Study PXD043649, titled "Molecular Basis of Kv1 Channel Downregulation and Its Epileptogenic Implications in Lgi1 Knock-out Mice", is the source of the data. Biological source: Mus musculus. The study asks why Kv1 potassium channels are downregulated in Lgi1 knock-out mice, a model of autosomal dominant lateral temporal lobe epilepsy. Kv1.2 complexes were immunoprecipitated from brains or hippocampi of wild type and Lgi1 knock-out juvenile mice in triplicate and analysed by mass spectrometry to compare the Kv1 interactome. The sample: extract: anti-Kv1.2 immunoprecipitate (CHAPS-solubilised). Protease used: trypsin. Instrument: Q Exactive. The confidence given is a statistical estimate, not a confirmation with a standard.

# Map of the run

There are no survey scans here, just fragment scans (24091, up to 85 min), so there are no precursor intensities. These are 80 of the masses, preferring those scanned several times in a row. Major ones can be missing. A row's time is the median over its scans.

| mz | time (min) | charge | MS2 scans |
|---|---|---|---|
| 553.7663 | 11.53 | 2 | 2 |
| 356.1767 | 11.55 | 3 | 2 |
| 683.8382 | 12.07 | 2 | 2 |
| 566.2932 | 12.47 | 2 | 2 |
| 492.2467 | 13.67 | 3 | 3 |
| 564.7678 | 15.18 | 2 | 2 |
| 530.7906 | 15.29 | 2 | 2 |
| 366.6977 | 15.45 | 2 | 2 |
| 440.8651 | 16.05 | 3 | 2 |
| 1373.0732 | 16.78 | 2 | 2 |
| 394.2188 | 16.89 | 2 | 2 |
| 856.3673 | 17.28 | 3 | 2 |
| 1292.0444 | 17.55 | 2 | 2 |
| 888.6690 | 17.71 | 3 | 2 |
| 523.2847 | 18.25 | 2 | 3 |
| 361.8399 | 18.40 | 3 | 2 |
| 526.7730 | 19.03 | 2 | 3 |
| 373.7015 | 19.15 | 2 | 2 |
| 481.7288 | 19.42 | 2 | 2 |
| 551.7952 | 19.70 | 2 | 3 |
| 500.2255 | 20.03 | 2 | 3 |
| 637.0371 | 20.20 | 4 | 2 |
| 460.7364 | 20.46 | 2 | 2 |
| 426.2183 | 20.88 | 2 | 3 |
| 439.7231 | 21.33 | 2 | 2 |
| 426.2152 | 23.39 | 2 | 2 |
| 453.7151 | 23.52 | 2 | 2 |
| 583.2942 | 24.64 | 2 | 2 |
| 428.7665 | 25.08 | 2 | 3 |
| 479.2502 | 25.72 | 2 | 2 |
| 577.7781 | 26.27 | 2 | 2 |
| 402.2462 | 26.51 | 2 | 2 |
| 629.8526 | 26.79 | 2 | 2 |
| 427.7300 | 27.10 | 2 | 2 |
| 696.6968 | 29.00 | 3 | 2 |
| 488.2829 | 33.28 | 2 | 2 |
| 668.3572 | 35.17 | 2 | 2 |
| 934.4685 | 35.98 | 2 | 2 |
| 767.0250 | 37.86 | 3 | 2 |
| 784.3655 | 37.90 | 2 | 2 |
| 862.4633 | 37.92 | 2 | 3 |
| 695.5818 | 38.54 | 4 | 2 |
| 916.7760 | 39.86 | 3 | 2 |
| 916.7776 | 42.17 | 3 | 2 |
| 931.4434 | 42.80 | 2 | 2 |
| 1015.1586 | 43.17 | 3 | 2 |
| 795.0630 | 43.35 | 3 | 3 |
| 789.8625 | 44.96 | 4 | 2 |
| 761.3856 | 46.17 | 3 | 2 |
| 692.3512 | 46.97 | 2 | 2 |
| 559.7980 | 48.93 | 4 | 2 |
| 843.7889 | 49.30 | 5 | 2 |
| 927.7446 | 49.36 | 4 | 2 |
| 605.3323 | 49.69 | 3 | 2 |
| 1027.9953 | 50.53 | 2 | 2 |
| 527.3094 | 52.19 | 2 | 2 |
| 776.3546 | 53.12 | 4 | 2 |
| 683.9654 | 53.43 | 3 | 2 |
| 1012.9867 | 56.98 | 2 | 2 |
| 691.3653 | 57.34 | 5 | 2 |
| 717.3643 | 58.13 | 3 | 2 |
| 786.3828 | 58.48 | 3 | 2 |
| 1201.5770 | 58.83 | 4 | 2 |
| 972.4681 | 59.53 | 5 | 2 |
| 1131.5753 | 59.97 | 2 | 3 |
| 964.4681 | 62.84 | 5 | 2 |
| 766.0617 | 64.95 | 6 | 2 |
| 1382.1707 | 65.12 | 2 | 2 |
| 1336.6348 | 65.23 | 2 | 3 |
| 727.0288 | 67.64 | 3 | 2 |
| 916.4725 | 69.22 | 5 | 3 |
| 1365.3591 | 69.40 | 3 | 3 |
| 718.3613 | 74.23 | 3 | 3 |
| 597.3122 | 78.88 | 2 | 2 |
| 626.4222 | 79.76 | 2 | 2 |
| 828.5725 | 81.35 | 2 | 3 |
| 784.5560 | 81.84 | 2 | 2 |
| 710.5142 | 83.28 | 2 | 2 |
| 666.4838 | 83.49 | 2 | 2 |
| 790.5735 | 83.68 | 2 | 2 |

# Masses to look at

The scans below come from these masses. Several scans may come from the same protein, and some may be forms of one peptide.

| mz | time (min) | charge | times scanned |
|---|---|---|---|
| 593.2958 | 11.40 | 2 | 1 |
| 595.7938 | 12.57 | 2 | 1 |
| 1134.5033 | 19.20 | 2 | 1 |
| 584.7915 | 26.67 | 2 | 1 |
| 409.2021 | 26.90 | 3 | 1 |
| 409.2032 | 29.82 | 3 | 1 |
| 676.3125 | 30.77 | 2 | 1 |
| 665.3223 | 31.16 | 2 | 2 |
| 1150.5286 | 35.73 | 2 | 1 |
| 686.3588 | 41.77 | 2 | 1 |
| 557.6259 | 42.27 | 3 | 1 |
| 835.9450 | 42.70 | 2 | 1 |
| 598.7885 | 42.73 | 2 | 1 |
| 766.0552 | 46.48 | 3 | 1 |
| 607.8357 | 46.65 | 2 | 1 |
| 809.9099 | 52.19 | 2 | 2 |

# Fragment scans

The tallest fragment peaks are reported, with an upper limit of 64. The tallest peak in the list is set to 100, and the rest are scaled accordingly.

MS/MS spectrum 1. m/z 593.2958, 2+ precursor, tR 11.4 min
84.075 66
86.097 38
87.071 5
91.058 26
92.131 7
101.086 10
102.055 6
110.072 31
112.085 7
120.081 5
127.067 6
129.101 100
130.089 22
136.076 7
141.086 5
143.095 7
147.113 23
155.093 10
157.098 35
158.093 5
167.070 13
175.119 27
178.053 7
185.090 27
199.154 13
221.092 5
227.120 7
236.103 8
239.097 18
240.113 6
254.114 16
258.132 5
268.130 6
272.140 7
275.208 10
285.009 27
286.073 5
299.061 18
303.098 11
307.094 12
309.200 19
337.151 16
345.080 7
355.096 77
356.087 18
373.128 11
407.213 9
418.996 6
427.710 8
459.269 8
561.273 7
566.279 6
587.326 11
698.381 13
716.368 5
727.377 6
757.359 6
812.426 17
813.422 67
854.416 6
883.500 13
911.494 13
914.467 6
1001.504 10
Matched peaks: 102.055 immonium E; 112.085 immonium R-NH3; 157.098 a2; 158.093 y1-NH3; 175.119 y1; 185.090 b2; 254.114 b3-H2O; 407.213 y7++; 459.269 y4; 587.326 y5; 716.368 y6; 813.422 y7; 914.467 y8; 1001.504 y9
Suggested sequence: SPSTPEQGVQR
Certainty: secure

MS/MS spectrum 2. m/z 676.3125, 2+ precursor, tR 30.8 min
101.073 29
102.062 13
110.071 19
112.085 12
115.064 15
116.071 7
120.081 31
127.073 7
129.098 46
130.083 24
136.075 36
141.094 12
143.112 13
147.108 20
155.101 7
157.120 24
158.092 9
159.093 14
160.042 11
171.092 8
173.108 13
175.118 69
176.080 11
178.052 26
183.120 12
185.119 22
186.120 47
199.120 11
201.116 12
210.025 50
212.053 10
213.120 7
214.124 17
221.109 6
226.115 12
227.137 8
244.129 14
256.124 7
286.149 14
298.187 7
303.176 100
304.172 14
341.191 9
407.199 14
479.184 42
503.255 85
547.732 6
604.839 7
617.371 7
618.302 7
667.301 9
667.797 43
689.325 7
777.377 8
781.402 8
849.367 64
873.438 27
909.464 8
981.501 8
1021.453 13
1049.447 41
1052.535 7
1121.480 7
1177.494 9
Matched peaks: 112.085 immonium R-NH3; 158.092 y1-NH3; 175.118 y1; 186.120 a2; 286.149 y2-NH3; 303.176 y2; 479.184 b4; 503.255 y4; 667.301 parent-H2O++; 667.797 parent-NH3++; 689.325 y6; 849.367 b8; 873.438 y8; 1021.453 a10; 1049.447 b10; 1121.480 y10-NH3
Suggested sequence: NVQDAIADAEQR with a sodium ion in place of a proton (+21.982 Da) (unlocalised)
Certainty: outside chance

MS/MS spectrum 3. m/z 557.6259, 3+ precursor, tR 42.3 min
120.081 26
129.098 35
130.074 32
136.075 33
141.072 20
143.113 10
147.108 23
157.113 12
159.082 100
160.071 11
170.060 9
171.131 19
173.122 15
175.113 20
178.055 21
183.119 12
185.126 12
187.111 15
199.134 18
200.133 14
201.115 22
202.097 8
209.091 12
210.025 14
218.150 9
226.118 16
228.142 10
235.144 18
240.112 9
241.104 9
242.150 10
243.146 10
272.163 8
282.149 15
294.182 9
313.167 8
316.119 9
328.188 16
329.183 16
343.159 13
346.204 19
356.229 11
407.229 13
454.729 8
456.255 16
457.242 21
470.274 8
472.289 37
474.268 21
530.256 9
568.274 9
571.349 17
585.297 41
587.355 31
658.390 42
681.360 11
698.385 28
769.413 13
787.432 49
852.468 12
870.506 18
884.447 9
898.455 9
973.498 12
Matched peaks: 218.150 y2; 226.118 b2-NH3; 243.146 b2; 294.182 y5++; 329.183 y3-NH3; 343.159 int(LND); 346.204 y3; 356.229 b3; 456.255 y4-H2O; 457.242 y4-NH3; 470.274 b4; 474.268 y4; 568.274 b5-NH3; 585.297 b5; 587.355 y5; 658.390 y6; 681.360 b6-NH3; 698.385 b6; 769.413 y7-H2O; 787.432 y7; 884.447 b7; 973.498 y8
Suggested sequence: NKLNDLE[+57.0215]EALQQAK
Certainty: probable

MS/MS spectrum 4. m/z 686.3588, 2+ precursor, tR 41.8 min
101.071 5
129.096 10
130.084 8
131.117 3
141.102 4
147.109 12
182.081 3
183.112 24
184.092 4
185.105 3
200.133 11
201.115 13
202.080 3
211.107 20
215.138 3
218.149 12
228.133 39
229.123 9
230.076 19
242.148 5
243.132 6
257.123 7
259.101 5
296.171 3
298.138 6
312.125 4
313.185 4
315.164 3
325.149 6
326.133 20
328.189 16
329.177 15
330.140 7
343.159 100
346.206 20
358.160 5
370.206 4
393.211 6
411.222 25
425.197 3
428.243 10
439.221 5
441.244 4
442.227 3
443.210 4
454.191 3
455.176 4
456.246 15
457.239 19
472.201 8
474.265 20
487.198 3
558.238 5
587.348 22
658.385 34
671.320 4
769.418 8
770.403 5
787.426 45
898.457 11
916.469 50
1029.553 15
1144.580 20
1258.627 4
Against scan 3, the neutral mass is about 299.15 Da lighter. The peaks in common include scan 3's y2, y3, y4, y5, y6 and y7.
Matched peaks: 101.071 immonium Q; 130.084 y1-NH3; 202.080 int(ND-CO); 211.107 b2-NH3; 215.138 int(LE-CO); 218.149 y2; 228.133 b2; 230.076 int(ND); 242.148 int(LQ); 243.132 int(LE); 257.123 int(QQ); 313.185 int(ALQ); 315.164 a3; 325.149 b3-H2O; 326.133 b3-NH3; 329.177 y3-NH3; 343.159 b3; 346.206 y3; 358.160 int(DLE); 370.206 int(LQQ); 439.221 b4-NH3; 441.244 int(ALQQ); 442.227 int(EALQ); 443.210 int(LEEA); 456.246 b4; 457.239 y4-NH3; 472.201 int(NDLE); 474.265 y4; 487.198 int(DLEE); 587.348 y5; 658.385 y6; 769.418 y7-H2O; 770.403 y7-NH3; 787.426 y7; 916.469 y8; 1029.553 y9; 1144.580 y10; 1258.627 y11
Suggested sequence: LNDLEEALQQAK
Certainty: secure

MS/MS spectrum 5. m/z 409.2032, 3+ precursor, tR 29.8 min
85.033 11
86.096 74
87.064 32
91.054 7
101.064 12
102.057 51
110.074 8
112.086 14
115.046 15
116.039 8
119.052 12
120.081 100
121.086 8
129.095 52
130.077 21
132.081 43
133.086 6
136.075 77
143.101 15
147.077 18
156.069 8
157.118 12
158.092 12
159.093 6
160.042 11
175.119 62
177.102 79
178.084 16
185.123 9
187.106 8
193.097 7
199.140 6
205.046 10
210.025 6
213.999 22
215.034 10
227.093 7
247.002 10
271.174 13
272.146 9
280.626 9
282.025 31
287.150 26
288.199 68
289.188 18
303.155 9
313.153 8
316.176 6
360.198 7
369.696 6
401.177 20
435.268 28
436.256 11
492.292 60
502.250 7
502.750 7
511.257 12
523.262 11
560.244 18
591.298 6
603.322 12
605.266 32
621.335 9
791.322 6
Matched peaks: 86.096 immonium L/I; 112.086 immonium R-NH3; 120.081 immonium F; 121.086 immonium F iso1; 158.092 y1-NH3; 175.119 y1; 177.102 a1; 271.174 y2-NH3; 288.199 y2; 401.177 int(RED); 435.268 y3; 492.292 y4; 502.250 y8-H2O++; 502.750 y8-NH3++; 511.257 y8++; 603.322 y5-H2O; 605.266 b4; 621.335 y5; 791.322 b6
Suggested sequence: [+57.0215]-FREDEGFLR
Certainty: uncertain
Alternatives: FRED[+57.0215]EGFLR - outside chance; FRE[+57.0215]DEGFLR - outside chance
Localization is not certain.

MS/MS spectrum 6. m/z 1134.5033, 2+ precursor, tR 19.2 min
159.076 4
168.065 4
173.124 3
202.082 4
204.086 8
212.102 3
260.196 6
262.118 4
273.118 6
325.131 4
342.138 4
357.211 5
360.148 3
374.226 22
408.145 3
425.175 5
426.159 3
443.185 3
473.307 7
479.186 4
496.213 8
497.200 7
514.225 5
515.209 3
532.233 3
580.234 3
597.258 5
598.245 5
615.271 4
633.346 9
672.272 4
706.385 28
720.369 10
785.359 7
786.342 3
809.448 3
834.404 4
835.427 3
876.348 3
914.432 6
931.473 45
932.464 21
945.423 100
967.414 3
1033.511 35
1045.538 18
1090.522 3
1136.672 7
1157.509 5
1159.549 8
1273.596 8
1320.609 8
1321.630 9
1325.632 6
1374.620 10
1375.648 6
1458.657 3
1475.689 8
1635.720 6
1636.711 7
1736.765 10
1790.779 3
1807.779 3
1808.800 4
Matched peaks: 159.076 b2; 260.196 y2; 273.118 b3; 342.138 b4-H2O; 357.211 y3-NH3; 360.148 b4; 443.185 b5-H2O; 473.307 y4; 514.225 b6-H2O; 515.209 b6-NH3; 532.233 b6; 615.271 b7-H2O; 633.346 y5; 672.272 int(PNSC[+57.0215]VN); 720.369 y6; 834.404 y7; 876.348 b9-H2O; 914.432 y8-NH3; 931.473 y8; 1159.549 y10; 1273.596 y11; 1374.620 y12; 1458.657 y13-NH3; 1475.689 y13; 1635.720 y14; 1636.711 y14 iso1; 1736.765 y15; 1790.779 y16-NH3; 1807.779 y16
Suggested sequence: TGNSTATC[+57.0215]TTNNNPNSC[+57.0215]VNIK
Certainty: secure

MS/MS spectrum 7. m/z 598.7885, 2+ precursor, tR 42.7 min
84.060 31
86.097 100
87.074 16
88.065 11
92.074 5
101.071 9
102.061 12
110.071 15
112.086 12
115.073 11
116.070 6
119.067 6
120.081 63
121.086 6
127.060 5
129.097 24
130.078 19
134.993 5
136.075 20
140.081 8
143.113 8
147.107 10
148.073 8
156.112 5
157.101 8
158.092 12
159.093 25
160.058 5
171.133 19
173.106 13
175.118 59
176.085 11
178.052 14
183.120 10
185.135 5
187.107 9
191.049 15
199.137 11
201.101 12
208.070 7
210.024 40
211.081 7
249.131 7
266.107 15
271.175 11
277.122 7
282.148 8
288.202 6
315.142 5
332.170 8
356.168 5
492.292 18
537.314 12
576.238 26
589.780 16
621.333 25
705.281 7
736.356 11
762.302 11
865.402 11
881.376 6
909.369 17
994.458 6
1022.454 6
Matched peaks: 86.097 immonium L/I; 112.086 immonium R-NH3; 120.081 immonium F; 148.073 a1; 158.092 y1-NH3; 175.118 y1; 271.175 y2-NH3; 288.202 y2; 315.142 b2-NH3; 332.170 b2; 492.292 y4; 576.238 b4; 589.780 parent-H2O++; 621.333 y5; 705.281 b5; 736.356 y6; 762.302 b6; 865.402 y7; 881.376 a7; 909.369 b7; 994.458 a8; 1022.454 b8
Suggested sequence: [+27.9949]-FREDEGFLR
Certainty: favoured

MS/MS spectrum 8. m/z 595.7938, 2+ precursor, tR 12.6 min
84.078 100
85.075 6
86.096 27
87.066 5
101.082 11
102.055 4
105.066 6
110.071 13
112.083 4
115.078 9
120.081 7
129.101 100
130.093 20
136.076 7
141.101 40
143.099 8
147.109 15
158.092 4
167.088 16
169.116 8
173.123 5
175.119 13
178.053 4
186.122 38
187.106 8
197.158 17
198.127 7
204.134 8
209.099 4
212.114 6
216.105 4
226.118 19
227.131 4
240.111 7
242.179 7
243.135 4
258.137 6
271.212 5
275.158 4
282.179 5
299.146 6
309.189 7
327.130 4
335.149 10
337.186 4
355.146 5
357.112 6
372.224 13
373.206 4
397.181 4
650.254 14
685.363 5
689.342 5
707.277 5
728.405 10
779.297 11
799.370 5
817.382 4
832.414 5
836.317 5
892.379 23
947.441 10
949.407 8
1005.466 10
Matched peaks: 86.096 immonium L/I; 102.055 immonium E; 158.092 y1-NH3; 175.119 y1; 271.212 a2; 282.179 b2-NH3; 335.149 y2; 650.254 y5; 779.297 y6; 892.379 y7; 1005.466 y8
Suggested sequence: K[+57.0215]LLEGEEC[+57.0215]R
Certainty: outside chance
Alternatives: [+57.0215]-KLLEGEEC[+57.0215]R - outside chance
Localization is not certain.

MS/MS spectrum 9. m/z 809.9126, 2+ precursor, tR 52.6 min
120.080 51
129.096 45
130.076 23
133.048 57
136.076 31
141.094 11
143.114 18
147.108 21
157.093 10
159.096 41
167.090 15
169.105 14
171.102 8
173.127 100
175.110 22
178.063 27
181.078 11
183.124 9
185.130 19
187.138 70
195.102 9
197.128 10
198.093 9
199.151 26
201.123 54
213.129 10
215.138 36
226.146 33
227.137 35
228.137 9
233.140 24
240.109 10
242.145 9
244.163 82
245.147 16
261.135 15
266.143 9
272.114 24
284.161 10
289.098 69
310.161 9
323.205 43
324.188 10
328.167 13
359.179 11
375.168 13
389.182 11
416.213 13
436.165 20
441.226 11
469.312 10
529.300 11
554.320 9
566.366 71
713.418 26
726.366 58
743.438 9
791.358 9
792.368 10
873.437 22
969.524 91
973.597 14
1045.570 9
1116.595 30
Matched peaks: 120.080 immonium F; 197.128 b2-H2O; 215.138 b2; 227.137 y2-NH3; 244.163 y2; 375.168 b3; 416.213 y4; 436.165 int(C[+57.0215]QF); 529.300 y5; 554.320 int(PETLL); 743.438 y7; 969.524 y9; 1116.595 y10
Suggested sequence: TLC[+57.0215]QFPETLLGDPK
Certainty: secure

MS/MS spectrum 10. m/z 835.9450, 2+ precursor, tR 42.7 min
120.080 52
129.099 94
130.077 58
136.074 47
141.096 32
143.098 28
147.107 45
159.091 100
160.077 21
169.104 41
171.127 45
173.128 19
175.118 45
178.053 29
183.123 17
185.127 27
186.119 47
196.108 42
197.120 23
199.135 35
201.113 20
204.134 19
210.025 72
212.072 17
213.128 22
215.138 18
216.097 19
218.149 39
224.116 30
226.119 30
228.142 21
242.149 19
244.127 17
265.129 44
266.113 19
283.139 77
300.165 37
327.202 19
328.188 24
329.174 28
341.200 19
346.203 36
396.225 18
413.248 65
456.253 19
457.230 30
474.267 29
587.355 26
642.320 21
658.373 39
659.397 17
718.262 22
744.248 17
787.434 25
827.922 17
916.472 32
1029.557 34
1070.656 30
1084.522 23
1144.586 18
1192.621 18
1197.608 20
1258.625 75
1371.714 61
Same neutral mass as scan 3, in a different charge state and at about the same time. A modification may sit on another residue here, which would move the fragments between the two sites. The peaks in common include that scan's y2, y3, y4, y5 and y7.
Matched peaks: 218.149 y2; 283.139 b2-NH3; 300.165 b2; 346.203 y3; 396.225 b3-NH3; 413.248 b3; 456.253 y4-H2O; 474.267 y4; 587.355 y5; 642.320 b5; 787.434 y7; 916.472 y8; 1029.557 y9; 1084.522 b9; 1144.586 y10; 1197.608 b10; 1258.625 y11; 1371.714 y12
Suggested sequence: [+57.0215]-NKLNDLEEALQQAK
Certainty: uncertain
Alternatives: NK[+57.0215]LNDLEEALQQAK - outside chance
Localization is not certain.

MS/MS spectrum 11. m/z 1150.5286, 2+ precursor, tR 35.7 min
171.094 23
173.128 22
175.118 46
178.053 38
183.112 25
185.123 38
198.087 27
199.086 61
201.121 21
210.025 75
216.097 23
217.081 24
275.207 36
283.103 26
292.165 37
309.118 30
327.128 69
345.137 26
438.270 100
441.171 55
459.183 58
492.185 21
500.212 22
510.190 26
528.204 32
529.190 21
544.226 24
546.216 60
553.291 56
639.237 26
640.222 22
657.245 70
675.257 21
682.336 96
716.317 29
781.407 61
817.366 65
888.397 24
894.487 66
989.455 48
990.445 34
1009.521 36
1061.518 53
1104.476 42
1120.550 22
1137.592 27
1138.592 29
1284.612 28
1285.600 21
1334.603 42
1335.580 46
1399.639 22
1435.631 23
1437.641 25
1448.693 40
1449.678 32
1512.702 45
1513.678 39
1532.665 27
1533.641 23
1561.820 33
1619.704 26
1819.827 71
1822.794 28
Matched peaks: 198.087 int(SQ-H2O); 216.097 int(SQ); 217.081 b2; 275.207 y2; 292.165 int(YK); 327.128 b3-H2O; 345.137 b3; 438.270 y3; 441.171 b4-H2O; 459.183 b4; 528.204 b5-H2O; 529.190 b5-NH3; 546.216 b5; 553.291 y4; 657.245 b6-H2O; 675.257 b6; 682.336 y5; 781.407 y6; 894.487 y7; 1009.521 y8; 1120.550 y9-NH3; 1137.592 y9; 1138.592 y9 iso1; 1284.612 y10; 1448.693 y12-CH4SO; 1512.702 y12
Suggested sequence: [+27.9949]-TSQNSELNNM[+15.9949]QDLVEDYKK
Certainty: probable

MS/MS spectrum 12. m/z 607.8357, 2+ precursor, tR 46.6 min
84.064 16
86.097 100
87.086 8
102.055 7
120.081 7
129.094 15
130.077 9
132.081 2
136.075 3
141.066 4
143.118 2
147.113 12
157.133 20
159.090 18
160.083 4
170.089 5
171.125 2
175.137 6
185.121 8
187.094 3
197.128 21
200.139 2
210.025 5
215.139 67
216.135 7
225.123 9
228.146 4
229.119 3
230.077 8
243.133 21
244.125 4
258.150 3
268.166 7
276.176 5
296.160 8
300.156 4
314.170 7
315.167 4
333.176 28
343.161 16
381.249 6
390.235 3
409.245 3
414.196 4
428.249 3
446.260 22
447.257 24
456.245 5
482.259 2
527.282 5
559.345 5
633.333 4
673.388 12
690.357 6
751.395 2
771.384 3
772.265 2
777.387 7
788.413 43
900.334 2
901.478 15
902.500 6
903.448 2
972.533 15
Matched peaks: 86.097 immonium L/I; 102.055 a1; 147.113 y1; 215.139 a2; 225.123 b2-H2O; 229.119 int(ID); 230.077 int(DN); 243.133 b2; 296.160 b3-H2O; 300.156 int(AID); 314.170 b3; 315.167 y3-H2O; 333.176 y3; 343.161 int(IDN); 409.245 b4-H2O; 414.196 int(AIDN); 428.249 y4-H2O; 446.260 y4; 456.245 int(IDNI); 559.345 y5; 673.388 y6; 751.395 b7-H2O; 771.384 y7-NH3; 788.413 y7; 972.533 y9
Suggested sequence: ELAIDNIIGEK
Certainty: secure

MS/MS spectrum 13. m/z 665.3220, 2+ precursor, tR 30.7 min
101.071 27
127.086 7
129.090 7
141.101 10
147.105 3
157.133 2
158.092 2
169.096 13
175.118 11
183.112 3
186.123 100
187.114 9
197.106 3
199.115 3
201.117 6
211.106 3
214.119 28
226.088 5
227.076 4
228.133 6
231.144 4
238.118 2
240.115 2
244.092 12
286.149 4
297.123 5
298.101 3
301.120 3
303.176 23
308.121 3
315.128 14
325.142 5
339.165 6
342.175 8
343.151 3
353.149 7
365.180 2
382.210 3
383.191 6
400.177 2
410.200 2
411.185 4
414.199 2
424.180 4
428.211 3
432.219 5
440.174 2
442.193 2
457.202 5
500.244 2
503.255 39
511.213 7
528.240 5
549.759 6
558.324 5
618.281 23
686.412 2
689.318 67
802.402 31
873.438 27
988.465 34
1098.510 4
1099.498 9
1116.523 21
Matched peaks: 101.071 immonium Q; 158.092 y1-NH3; 175.118 y1; 186.123 a2; 214.119 b2; 228.133 int(VQ); 244.092 int(QD); 286.149 y2-NH3; 303.176 y2; 315.128 int(QDA); 342.175 b3; 414.199 int(VQDA); 428.211 int(QDAI); 432.219 y3; 440.174 b4-NH3; 457.202 b4; 500.244 a5; 503.255 y4; 511.213 b5-NH3; 528.240 b5; 549.759 y10-H2O++; 618.281 y5; 689.318 y6; 802.402 y7; 873.438 y8; 988.465 y9; 1098.510 y10-H2O; 1099.498 y10-NH3; 1116.523 y10
Suggested sequence: NVQDAIADAEQR
Certainty: secure

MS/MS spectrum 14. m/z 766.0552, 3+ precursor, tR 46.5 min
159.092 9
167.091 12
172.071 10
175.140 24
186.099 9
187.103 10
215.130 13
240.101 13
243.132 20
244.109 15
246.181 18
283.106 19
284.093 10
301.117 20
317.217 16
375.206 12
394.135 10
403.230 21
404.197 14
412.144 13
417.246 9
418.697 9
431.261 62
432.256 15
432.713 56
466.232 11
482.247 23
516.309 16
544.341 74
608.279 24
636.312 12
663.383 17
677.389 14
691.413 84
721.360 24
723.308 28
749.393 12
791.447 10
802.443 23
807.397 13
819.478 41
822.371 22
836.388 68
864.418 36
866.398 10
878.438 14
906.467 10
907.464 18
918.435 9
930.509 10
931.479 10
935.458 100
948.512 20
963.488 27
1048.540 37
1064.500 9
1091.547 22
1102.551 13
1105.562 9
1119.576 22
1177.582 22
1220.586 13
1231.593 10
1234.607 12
Matched peaks: no ion series assigned
Suggested sequence: no peptide assigned

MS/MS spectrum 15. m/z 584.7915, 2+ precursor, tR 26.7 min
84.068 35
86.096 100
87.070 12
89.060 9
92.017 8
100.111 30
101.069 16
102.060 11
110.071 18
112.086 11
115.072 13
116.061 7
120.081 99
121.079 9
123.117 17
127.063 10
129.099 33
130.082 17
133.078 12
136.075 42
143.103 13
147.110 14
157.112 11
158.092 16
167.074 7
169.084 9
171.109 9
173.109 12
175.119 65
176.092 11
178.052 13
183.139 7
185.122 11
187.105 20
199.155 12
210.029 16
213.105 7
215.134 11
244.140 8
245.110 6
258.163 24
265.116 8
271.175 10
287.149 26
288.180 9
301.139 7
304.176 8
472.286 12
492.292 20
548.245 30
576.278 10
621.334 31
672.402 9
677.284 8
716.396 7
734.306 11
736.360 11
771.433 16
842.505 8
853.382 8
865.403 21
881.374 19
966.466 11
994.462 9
Matched peaks: 86.096 immonium L/I; 112.086 immonium R-NH3; 120.081 immonium F; 158.092 y1-NH3; 175.119 y1; 271.175 y2-NH3; 287.149 b2-NH3; 304.176 b2; 492.292 y4; 548.245 b4; 576.278 parent-NH3++; 621.334 y5; 677.284 b5; 734.306 b6; 736.360 y6; 853.382 a7; 865.403 y7; 881.374 b7; 966.466 a8; 994.462 b8
Suggested sequence: FREDEGFLR
Certainty: secure

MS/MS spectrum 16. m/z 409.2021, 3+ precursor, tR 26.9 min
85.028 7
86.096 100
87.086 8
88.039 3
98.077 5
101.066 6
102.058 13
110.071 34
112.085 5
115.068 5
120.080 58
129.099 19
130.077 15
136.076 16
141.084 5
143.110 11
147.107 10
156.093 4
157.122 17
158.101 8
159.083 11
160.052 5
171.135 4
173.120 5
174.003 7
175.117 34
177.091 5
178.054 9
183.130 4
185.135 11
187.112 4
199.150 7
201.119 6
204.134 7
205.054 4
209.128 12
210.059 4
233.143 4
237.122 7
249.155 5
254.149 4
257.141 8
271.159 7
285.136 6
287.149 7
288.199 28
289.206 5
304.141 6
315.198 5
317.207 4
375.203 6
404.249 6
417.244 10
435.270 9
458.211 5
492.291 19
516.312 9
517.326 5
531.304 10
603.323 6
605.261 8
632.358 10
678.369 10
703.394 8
Matched peaks: 86.096 immonium L/I; 112.085 immonium R-NH3; 120.080 immonium F; 175.117 y1; 287.149 b2-NH3; 288.199 y2; 435.270 y3; 492.291 y4; 603.323 y5-H2O; 605.261 b4
Suggested sequence: FRED[+57.0215]EGFLR
Certainty: outside chance
Alternatives: FRE[+57.0215]DEGFLR - outside chance; [+57.0215]-FREDEGFLR - outside chance
Localization is not certain.

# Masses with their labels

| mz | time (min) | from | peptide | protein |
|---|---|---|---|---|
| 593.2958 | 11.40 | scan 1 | SPSTPEQGVQR | Gramd1b |
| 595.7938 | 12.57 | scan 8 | K[+57.0215]LLEGEEC[+57.0215]R (only a guess) | KRT2 of Homo sapiens (or a close relative), a contaminant, if the peptide is right |
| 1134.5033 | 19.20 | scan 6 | TGNSTATC[+57.0215]TTNNNPNSC[+57.0215]VNIK | Kcna3 |
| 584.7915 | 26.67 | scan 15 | FREDEGFLR | Kcna3 |
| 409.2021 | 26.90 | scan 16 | FRED[+57.0215]EGFLR (only a guess) | Kcna3, if the peptide is right |
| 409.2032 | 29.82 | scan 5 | [+57.0215]-FREDEGFLR (site uncertain) | Kcna3 |
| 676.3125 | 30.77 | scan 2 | NVQDAIADAEQR, carrying a sodium ion in place of a proton (+21.982 Da) at an undetermined site (only a guess) | KRT2 of Homo sapiens (or a close relative), a contaminant, if the peptide is right |
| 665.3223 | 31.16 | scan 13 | NVQDAIADAEQR | KRT2 of Homo sapiens (or a close relative), a contaminant |
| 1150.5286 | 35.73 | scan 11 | [+27.9949]-TSQNSELNNM[+15.9949]QDLVEDYKK | KRT2 of Homo sapiens (or a close relative), a contaminant |
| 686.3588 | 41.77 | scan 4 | LNDLEEALQQAK | KRT2 of Homo sapiens (or a close relative), a contaminant |
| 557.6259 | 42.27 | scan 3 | NKLNDLE[+57.0215]EALQQAK | KRT2 of Homo sapiens (or a close relative), a contaminant |
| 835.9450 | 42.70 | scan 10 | [+57.0215]-NKLNDLEEALQQAK (uncertain) | KRT2 of Homo sapiens (or a close relative), a contaminant, if the peptide is right |
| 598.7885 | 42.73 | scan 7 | [+27.9949]-FREDEGFLR (uncertain) | Kcna3, if the peptide is right |
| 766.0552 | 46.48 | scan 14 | not assigned | - |
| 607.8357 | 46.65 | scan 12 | ELAIDNIIGEK | Gramd1b |
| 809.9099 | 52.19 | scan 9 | TLC[+57.0215]QFPETLLGDPK | Kcna3 |

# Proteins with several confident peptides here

- Scans 1 and 12: 2 peptides of Protein Aster-B (Gramd1b, Q80TI0). These scans cover residues 53-63 and 318-328 of its 738 residues.
- Scans 3, 4, 11 and 13: 4 peptides of Keratin, type II cytoskeletal 2 epidermal (KRT2, P35908, Homo sapiens), a common contaminant. These scans cover residues 248-266, 419-430 and 440-453 of its 639 residues. Scans 2, 8 and 10 may belong here too.
- Scans 5, 6, 9 and 15: 3 peptides of Potassium voltage-gated channel subfamily A member 3 (Kcna3, P16390). These scans cover residues 74-87, 150-158 and 502-522 of its 528 residues. Scans 7 and 16 may belong here too.